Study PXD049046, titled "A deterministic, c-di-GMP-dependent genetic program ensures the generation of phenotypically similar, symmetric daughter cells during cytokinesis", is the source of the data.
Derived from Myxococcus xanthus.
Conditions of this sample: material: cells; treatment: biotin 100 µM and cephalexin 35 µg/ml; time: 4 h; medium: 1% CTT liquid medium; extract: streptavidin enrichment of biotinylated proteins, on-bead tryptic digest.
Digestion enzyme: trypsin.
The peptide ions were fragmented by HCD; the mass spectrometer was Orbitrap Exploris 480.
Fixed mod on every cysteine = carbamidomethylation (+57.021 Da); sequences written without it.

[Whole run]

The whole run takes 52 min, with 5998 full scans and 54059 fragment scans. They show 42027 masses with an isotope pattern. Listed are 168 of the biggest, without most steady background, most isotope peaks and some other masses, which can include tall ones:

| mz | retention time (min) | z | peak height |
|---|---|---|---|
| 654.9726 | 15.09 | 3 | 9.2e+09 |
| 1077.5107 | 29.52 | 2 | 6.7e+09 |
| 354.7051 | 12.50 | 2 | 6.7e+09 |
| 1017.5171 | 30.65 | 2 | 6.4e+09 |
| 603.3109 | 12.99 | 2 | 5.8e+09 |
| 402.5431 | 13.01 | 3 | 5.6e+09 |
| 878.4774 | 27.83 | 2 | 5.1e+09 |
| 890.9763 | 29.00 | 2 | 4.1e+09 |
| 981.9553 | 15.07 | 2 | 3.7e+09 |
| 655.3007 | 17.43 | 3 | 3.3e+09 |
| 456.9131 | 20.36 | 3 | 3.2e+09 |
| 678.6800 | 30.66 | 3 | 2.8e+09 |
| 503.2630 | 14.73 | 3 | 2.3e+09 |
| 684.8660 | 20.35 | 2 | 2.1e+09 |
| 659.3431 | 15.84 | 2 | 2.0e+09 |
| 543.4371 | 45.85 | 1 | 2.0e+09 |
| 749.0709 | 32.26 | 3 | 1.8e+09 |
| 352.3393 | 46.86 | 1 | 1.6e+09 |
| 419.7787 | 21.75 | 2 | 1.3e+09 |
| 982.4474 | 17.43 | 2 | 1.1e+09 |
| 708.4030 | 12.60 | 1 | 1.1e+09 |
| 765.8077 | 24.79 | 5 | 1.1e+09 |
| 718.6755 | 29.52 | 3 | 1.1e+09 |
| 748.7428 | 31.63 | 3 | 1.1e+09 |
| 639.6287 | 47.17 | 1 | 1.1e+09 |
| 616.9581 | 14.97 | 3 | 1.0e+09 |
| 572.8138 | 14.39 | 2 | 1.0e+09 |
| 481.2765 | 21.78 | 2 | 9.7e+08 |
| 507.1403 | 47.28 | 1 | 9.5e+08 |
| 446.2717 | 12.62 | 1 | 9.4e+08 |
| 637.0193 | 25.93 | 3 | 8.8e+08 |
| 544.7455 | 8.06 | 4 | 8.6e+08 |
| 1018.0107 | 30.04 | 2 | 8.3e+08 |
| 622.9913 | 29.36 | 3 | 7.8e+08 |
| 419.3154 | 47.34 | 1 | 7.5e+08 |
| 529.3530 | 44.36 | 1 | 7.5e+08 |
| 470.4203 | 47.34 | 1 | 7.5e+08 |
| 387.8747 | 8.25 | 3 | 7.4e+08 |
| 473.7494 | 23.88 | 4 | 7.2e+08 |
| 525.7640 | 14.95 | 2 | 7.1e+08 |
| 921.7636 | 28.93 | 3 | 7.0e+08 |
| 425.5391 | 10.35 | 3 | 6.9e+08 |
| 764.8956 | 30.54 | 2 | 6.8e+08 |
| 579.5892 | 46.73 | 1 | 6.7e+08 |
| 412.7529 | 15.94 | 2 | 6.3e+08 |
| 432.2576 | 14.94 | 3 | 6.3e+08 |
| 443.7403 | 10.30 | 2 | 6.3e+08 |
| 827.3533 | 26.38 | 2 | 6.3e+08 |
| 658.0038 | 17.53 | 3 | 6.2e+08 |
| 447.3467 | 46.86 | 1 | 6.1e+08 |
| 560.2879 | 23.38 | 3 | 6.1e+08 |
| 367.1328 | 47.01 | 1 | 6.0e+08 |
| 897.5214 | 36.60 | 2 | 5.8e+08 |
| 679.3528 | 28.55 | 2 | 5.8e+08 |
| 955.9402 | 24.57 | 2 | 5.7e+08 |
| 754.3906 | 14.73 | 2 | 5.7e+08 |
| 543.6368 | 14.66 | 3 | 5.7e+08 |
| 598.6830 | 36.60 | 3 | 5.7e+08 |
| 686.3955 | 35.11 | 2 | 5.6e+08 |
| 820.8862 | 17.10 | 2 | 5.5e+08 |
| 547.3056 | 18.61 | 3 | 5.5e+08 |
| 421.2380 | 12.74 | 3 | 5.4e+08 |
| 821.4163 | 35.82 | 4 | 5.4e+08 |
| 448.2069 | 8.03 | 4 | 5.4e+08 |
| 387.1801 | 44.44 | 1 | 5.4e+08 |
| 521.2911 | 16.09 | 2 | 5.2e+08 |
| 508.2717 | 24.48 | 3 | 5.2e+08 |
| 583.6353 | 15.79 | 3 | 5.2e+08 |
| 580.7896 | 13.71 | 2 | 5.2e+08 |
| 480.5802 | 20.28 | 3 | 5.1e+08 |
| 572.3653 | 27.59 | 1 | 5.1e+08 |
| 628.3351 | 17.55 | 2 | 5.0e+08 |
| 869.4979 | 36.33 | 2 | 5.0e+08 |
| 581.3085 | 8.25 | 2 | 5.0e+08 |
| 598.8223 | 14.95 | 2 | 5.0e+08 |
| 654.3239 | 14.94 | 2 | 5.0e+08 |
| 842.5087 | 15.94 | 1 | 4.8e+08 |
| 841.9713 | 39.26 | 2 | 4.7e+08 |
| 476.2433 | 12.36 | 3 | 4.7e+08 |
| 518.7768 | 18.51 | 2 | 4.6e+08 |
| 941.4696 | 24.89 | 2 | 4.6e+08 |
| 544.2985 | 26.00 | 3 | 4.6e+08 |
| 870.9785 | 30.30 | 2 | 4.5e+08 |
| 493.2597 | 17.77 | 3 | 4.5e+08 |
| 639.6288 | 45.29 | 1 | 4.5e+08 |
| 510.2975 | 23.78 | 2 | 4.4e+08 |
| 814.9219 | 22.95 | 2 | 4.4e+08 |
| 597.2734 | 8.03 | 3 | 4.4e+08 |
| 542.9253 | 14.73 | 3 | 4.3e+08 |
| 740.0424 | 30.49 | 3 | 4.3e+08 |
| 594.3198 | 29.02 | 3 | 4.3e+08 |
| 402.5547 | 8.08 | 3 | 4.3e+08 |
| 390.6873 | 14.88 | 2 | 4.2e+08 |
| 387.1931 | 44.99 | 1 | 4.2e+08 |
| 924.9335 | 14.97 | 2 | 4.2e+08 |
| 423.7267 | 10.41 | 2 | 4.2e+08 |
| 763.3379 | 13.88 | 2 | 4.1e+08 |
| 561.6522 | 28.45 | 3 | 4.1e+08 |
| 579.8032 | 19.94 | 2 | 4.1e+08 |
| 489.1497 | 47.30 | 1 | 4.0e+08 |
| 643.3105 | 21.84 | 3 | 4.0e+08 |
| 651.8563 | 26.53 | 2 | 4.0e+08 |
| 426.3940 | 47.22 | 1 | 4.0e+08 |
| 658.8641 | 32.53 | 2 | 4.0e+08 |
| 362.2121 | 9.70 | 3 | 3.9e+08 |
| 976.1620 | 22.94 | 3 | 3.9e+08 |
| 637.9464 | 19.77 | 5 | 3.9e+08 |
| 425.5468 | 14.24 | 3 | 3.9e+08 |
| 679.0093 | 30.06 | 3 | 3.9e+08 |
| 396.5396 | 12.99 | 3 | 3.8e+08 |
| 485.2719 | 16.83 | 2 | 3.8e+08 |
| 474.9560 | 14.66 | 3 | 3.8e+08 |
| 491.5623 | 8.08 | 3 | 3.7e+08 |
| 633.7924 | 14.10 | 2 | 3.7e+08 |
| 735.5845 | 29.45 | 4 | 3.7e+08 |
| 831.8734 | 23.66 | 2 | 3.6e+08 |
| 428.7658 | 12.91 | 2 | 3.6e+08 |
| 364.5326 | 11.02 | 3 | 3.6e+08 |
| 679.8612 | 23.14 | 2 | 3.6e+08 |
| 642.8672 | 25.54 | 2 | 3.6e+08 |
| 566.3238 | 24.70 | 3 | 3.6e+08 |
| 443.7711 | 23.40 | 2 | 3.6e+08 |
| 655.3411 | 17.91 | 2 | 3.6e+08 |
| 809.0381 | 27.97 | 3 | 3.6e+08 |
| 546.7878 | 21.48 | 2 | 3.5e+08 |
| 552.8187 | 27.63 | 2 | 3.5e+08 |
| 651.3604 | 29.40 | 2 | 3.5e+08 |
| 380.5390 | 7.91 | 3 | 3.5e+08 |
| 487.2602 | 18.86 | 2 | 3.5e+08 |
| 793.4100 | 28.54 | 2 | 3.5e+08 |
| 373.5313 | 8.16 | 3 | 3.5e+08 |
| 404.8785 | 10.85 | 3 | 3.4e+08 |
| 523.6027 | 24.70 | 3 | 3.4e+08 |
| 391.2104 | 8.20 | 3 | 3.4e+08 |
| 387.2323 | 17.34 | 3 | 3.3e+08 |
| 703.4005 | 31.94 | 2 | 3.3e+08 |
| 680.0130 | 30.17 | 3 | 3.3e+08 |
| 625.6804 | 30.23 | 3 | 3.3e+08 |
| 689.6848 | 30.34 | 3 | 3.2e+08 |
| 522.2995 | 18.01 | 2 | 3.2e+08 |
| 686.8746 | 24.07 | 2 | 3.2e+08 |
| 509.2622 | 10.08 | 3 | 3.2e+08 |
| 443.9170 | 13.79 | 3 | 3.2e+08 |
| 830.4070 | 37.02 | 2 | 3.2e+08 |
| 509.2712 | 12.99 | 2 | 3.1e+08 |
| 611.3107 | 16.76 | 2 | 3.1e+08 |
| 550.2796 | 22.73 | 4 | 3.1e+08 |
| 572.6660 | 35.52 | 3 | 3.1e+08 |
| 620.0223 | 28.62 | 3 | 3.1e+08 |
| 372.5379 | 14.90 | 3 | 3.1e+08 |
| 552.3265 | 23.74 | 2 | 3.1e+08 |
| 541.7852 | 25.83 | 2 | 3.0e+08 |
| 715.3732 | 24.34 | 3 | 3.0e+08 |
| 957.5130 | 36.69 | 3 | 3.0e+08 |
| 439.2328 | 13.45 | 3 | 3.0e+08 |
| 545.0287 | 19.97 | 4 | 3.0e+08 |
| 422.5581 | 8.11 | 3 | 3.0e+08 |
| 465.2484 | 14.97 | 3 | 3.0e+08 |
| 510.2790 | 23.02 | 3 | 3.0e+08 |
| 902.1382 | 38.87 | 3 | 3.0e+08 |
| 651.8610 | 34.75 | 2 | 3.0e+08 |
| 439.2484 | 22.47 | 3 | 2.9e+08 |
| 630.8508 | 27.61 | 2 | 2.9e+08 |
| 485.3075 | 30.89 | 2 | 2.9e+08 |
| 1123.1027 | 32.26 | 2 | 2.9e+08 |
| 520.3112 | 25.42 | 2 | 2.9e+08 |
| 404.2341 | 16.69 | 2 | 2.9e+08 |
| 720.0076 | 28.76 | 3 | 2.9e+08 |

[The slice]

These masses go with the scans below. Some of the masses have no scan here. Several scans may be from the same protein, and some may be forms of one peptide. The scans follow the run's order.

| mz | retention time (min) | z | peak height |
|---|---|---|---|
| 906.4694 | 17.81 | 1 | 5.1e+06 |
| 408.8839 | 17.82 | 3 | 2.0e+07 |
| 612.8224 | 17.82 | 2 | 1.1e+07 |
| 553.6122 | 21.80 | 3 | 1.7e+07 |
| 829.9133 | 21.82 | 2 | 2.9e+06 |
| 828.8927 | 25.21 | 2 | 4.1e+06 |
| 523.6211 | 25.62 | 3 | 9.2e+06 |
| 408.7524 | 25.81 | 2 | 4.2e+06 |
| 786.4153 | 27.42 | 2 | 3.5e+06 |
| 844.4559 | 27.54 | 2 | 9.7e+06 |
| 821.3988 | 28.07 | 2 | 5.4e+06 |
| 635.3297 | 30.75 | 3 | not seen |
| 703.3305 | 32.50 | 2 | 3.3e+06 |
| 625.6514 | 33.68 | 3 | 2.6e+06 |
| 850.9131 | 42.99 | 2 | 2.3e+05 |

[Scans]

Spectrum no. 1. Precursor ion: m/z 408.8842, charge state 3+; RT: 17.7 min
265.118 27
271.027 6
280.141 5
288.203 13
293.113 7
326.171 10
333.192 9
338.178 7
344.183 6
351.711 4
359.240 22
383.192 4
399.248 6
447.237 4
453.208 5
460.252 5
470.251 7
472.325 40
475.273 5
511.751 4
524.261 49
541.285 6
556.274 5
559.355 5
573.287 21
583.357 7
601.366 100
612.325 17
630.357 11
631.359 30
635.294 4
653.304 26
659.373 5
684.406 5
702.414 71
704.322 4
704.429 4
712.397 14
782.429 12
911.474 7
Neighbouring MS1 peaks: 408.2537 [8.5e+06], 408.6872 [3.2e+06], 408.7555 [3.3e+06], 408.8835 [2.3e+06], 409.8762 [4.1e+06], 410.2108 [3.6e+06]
Hits:
#1 IAEEGIAAHWK, 0.99
Peak labels:
  333.192 y2
  470.251 y3
  541.285 y4
  612.325 y5
  782.429 y7
  911.474 y8
  556.274 y10++
  524.261 y4-NH3
  447.237 y8-H2O++
  511.751 y9-H2O++

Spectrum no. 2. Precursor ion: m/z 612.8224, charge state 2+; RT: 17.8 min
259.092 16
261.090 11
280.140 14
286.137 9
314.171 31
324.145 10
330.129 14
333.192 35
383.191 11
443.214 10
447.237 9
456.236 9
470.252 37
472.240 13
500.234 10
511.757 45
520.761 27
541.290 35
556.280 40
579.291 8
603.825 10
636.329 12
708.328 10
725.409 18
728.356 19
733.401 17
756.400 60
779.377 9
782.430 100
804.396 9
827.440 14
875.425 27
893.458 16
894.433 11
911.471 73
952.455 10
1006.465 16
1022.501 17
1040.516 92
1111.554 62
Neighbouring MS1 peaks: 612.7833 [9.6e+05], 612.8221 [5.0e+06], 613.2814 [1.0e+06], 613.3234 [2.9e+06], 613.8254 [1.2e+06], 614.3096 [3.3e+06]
The same neutral mass as scan 1, in a different charge state and at about the same time. The peaks in common include that scan's y2, y3, y4, y7, y8 and y10++.
Hits:
#1 IAEEGIAAHWK, 0.99
Peak labels:
  333.192 y2
  470.252 y3
  541.290 y4
  725.409 y6
  782.430 y7
  911.471 y8
  456.236 y8++
  1040.516 y9
  520.761 y9++
  1111.554 y10
  556.280 y10++
  314.171 b3
  443.214 b4
  500.234 b5
  893.458 y8-H2O
  447.237 y8-H2O++
  1022.501 y9-H2O
  511.757 y9-H2O++
  472.240 a5
  259.092 internal EE
  280.140 internal AAH
  324.145 internal HW
  330.129 internal AEE

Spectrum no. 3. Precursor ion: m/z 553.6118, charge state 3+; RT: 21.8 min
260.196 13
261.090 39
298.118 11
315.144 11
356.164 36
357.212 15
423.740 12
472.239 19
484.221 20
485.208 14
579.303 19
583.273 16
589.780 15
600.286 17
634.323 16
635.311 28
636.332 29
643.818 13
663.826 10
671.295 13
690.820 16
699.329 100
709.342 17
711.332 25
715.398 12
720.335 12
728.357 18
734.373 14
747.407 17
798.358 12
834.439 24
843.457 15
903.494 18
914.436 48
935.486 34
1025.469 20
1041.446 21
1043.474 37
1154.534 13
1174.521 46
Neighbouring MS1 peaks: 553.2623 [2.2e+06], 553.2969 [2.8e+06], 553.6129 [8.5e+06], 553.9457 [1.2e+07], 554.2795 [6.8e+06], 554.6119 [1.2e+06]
Hits:
#1 QLMEWQQDLKDPK, 0.90
Peak labels:
  715.398 y6
  843.457 y7
  579.303 y9++
  643.818 y10++
  709.342 y11++
  635.311 y10-NH3++
  356.164 b3-NH3
  484.221 b4-H2O
  485.208 b4-NH3
  798.358 b6-H2O
  1041.446 b8-H2O
  1154.534 b9-H2O
  699.329 b11-H2O++
  357.212 internal DLK
  472.239 internal DLKD
Likely interfering peptide: GITSIQMDIK, charge 2, m/z 553.30; its peaks: y2 260.196, y5 634.323, y6 747.407, y7 834.439, y8 935.486

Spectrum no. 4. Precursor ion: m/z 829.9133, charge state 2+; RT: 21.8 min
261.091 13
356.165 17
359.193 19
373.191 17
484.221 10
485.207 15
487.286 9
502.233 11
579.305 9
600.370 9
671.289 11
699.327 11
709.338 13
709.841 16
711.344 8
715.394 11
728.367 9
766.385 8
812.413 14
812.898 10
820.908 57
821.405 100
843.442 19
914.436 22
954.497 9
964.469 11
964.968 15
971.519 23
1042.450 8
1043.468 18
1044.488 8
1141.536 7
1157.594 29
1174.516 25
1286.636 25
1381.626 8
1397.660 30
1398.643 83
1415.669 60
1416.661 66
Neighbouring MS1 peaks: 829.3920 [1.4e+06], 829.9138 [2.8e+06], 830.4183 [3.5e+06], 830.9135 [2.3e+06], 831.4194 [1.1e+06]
Same neutral mass as scan 3, at another charge and at about the same time. Recurring here: scan 3's y6, y9++ and y11++.
Hits:
#1 QLMEWQQDLKDPK, 0.99
Peak labels:
  359.193 y3
  487.286 y4
  600.370 y5
  715.394 y6
  971.519 y8
  1157.594 y9
  579.305 y9++
  1286.636 y10
  709.338 y11++
  373.191 b3
  502.233 b4
  1415.669 b11
  954.497 y8-NH3
  356.165 b3-NH3
  484.221 b4-H2O
  485.207 b4-NH3
  671.289 b5-NH3
  1397.660 b11-H2O
  1398.643 b11-NH3
  699.327 b11-H2O++
  820.908 p-H2O++
  821.405 p-NH3++
  261.091 internal ME
  709.841 y11++ iso1
  1416.661 b11 iso1

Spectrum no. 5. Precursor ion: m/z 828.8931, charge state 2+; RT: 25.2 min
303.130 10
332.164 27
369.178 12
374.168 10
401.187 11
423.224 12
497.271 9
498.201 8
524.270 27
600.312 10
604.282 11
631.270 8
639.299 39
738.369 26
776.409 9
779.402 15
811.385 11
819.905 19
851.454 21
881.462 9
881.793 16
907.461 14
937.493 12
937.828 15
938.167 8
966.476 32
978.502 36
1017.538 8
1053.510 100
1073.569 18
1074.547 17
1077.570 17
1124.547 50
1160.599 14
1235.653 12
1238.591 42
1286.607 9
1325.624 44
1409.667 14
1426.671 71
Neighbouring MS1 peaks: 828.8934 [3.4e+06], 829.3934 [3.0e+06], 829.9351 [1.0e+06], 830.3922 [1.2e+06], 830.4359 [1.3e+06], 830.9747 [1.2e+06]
Hits:
#1 MVTSNASDLVDTFEK, 0.99
Peak labels:
  423.224 y3
  524.270 y4
  639.299 y5
  738.369 y6
  851.454 y7
  966.476 y8
  1053.510 y9
  1124.547 y10
  1238.591 y11
  1325.624 y12
  1426.671 y13
  332.164 b3
  604.282 b6
  401.187 b4-H2O
  303.130 internal TSN
  374.168 internal TSNA

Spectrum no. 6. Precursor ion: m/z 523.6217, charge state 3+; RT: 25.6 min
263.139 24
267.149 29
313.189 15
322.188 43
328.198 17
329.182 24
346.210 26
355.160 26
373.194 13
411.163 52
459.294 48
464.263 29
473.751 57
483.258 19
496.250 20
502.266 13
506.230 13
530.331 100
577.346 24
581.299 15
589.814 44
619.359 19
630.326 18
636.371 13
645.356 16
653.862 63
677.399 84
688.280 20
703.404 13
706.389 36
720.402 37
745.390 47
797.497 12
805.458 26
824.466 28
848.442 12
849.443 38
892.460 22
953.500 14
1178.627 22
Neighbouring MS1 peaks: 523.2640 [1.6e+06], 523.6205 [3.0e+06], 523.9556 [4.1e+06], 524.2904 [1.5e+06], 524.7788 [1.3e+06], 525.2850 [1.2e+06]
Hits:
#1 YVKPQEFFALQAK, 0.99
Peak labels:
  346.210 y3
  459.294 y4
  530.331 y5
  677.399 y6
  824.466 y7
  1178.627 y10
  589.814 y10++
  653.862 y11++
  703.404 y12++
  263.139 b2
  745.390 b6
  373.194 b6++
  892.460 b7
  328.198 y3-H2O
  329.182 y3-NH3
  581.299 y10-NH3++
  645.356 y11-NH3++
  313.189 internal ALQ
  355.160 internal PQE
  483.258 internal KPQE
Likely interfering peptide: ELVEIAFAR, charge 2, m/z 524.30; its peaks: y4 464.263, y5 577.346, y6 706.389, y7 805.458

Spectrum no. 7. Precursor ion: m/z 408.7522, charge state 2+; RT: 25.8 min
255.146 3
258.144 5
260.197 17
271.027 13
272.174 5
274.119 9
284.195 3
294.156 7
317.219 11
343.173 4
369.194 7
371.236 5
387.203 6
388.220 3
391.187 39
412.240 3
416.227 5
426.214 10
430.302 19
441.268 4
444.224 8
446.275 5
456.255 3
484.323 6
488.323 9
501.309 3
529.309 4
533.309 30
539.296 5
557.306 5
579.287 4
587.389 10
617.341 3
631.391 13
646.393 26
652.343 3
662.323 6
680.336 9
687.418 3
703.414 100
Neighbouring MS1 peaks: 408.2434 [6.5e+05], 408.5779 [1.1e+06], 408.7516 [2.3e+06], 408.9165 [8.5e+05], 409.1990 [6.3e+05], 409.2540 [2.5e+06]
Hits:
#1 LGISWIK, 0.99
Peak labels:
  260.197 y2
  446.275 y3
  533.309 y4
  646.393 y5
  703.414 y6
  284.195 b3
  557.306 b5
  539.296 b5-H2O
  258.144 internal GIS
  274.119 internal SW
  369.194 internal ISW-H2O
  387.203 internal ISW
  444.224 internal GISW

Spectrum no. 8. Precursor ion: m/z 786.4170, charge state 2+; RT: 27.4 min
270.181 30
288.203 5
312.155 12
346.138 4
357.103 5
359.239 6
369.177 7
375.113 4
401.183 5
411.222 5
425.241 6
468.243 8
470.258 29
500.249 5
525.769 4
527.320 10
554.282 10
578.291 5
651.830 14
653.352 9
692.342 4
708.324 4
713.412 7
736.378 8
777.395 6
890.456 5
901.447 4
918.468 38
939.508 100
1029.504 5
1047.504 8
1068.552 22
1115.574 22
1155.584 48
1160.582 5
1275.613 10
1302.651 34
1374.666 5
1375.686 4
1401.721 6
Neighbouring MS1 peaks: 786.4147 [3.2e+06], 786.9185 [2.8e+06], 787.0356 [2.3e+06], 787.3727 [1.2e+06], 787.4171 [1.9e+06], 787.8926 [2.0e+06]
Hits: no confident match

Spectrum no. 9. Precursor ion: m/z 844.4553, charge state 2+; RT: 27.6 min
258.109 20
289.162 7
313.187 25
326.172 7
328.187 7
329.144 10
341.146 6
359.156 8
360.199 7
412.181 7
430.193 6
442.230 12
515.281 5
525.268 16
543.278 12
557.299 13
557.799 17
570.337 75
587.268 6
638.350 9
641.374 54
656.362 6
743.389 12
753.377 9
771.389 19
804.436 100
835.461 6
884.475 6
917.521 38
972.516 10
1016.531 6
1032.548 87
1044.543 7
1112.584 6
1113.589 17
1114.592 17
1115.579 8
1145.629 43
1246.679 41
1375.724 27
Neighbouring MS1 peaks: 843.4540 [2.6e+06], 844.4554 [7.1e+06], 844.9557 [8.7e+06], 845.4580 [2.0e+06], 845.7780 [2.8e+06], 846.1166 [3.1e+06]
Hits:
#1 IAQETLDIYAPLANR, 0.99
Peak labels:
  289.162 y2
  360.199 y3
  570.337 y5
  641.374 y6
  804.436 y7
  917.521 y8
  1032.548 y9
  1145.629 y10
  1246.679 y11
  1375.724 y12
  313.187 b3
  442.230 b4
  543.278 b5
  656.362 b6
  771.389 b7
  884.475 b8
  743.389 y13-H2O++
  525.268 b5-H2O
  638.350 b6-H2O
  753.377 b7-H2O
  515.281 a5
  258.109 internal QE
  329.144 internal AQE
  341.146 internal QET-H2O
  359.156 internal QET
  430.193 internal AQET

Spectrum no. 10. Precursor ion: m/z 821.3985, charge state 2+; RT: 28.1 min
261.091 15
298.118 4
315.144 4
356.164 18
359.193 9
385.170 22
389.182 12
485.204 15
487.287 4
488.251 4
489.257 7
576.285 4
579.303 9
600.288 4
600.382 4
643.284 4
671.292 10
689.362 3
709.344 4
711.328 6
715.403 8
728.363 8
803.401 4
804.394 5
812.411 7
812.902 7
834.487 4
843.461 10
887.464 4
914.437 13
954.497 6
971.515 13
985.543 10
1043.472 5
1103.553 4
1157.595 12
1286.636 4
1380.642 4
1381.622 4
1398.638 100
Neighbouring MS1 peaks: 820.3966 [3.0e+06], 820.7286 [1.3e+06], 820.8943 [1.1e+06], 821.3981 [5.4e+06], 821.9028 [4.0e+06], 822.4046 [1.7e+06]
Relative to scan 4, the neutral mass is about 17.03 Da lighter. Shared peaks include scan 4's y3, y4, y6, y8, y9, y9++, y10 and y11++. Moved by the same mass: that scan's b3 to 356.164, b4 to 485.204, b11 to 1398.638.
Hits:
#1 [Gln->pyro-Glu]-QLMEWQQDLKDPK, 0.99
Peak labels:
  359.193 y3
  487.287 y4
  715.403 y6
  843.461 y7
  971.515 y8
  1157.595 y9
  579.303 y9++
  1286.636 y10
  709.344 y11++
  356.164 b3
  485.204 b4
  671.292 b5
  1398.638 b11
  954.497 y8-NH3
  1380.642 b11-H2O
  1381.622 b11-NH3
  261.091 internal ME
  315.144 internal WQ

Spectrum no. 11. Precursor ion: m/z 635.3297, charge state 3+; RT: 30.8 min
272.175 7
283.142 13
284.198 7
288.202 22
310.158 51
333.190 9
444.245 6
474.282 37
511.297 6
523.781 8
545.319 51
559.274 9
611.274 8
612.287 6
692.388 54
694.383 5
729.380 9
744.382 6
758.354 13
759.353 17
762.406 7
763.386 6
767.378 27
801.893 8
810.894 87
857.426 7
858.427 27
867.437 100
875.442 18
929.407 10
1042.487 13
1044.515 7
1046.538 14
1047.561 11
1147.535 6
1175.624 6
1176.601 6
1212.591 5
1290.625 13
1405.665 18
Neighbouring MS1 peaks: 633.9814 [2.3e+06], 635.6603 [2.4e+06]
Hits:
#1 AVISKDDEK[Biotin]FAWLR, 0.90
Peak labels:
  288.202 y2
  474.282 y3
  545.319 y4
  692.388 y5
  523.781 y6++
  1175.624 y7
  1290.625 y8
  1405.665 y9
  767.378 y10++
  810.894 y11++
  867.437 y12++
  284.198 b3
  729.380 b7
  858.427 b8
  1212.591 b9
  801.893 y11-H2O++
  444.245 internal ISKD

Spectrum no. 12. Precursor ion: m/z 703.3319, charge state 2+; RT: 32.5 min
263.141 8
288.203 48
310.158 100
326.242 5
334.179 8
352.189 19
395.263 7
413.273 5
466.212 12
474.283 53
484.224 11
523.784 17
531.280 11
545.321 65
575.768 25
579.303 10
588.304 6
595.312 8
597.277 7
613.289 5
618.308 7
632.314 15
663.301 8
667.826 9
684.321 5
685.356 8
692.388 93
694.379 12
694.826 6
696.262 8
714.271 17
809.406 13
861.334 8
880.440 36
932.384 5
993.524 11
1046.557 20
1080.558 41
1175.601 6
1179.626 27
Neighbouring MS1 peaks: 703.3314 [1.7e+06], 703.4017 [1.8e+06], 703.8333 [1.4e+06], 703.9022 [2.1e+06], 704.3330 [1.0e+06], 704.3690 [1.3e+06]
Compared with scan 11, the neutral mass is about 498.32 Da lighter. Recurring here: scan 11's y2, y3, y4, y5, y6++ and y7. Shifted by that mass: that scan's b9 to 714.271 (b4 here).
Hits:
#1 DDEK[Biotin]FAWLR, 0.90
Peak labels:
  288.203 y2
  474.283 y3
  545.321 y4
  692.388 y5
  1046.557 y6
  523.784 y6++
  1175.601 y7
  588.304 y7++
  714.271 b4
  861.334 b5
  932.384 b6
  579.303 y7-H2O++
  696.262 b4-H2O
  694.826 p-NH3++
  466.212 internal EK[Biotin]-H2O
  484.224 internal EK[Biotin]

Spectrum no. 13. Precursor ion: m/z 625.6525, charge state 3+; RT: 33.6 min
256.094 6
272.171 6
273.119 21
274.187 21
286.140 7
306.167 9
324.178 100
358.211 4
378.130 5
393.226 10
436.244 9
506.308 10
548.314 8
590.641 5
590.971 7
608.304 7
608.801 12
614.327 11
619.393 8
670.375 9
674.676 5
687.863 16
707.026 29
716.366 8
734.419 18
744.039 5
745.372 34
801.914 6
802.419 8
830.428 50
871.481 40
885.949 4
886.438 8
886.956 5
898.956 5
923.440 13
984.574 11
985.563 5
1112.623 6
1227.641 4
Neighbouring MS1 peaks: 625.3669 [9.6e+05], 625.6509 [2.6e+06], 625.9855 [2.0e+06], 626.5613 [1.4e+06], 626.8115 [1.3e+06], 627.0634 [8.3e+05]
Hits:
#1 SQGIDFDQIHDIIAFR, 0.99
Peak labels:
  393.226 y3
  506.308 y4
  619.393 y5
  734.419 y6
  871.481 y7
  436.244 y7++
  984.574 y8
  1112.623 y9
  1227.641 y10
  614.327 y10++
  687.863 y11++
  745.372 y12++
  801.914 y13++
  830.428 y14++
  273.119 b3
  885.949 y15-NH3++
  256.094 b3-NH3
  286.140 internal GID
  378.130 internal DFD
  802.419 y13++ iso1

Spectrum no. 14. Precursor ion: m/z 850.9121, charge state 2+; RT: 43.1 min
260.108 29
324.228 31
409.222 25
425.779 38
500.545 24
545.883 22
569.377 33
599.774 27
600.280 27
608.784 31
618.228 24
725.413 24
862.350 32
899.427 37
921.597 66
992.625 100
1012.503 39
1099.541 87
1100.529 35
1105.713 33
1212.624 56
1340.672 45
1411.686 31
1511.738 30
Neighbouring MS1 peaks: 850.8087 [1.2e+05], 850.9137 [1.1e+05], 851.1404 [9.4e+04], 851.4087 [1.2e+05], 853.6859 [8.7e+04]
Hits:
#1 SAMAGALSLMDLMSFR, 0.90
Peak labels:
  409.222 y3
  899.427 y7
  1012.503 y8
  1099.541 y9
  1212.624 y10
  1340.672 y12
  1411.686 y13
  260.108 internal MAG

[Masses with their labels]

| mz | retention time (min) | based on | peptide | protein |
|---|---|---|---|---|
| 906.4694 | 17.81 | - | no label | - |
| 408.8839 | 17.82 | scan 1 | IAEEGIAAHWK | relA |
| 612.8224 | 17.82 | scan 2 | IAEEGIAAHWK | relA |
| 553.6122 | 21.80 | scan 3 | QLMEWQQDLKDPK | relA |
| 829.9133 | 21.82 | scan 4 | QLMEWQQDLKDPK | relA |
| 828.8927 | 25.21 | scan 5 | MVTSNASDLVDTFEK | Amidohydrolase family protein (A0A7Y4IP80) |
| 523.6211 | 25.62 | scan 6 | YVKPQEFFALQAK | relA |
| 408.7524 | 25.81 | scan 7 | LGISWIK | relA |
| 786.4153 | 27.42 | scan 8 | no label | - |
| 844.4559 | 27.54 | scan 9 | IAQETLDIYAPLANR | relA |
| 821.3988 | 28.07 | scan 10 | [Gln->pyro-Glu]-QLMEWQQDLKDPK | relA |
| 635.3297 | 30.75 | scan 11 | AVISKDDEK[Biotin]FAWLR | relA |
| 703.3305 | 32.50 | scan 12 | DDEK[Biotin]FAWLR | relA |
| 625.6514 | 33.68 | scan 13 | SQGIDFDQIHDIIAFR | relA |
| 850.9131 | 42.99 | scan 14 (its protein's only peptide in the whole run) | SAMAGALSLMDLMSFR | ABC transporter, permease protein (Q1D9M4) (rests on one peptide) |

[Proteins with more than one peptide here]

- Scans 1, 2, 3, 4, 6, 7, 9, 10, 11, 12 and 13: 8 peptides of GTP pyrophosphokinase (relA, O52177). These scans cover residues 179-200, 210-222, 270-285, 351-361 and 367-393 of its 757 residues.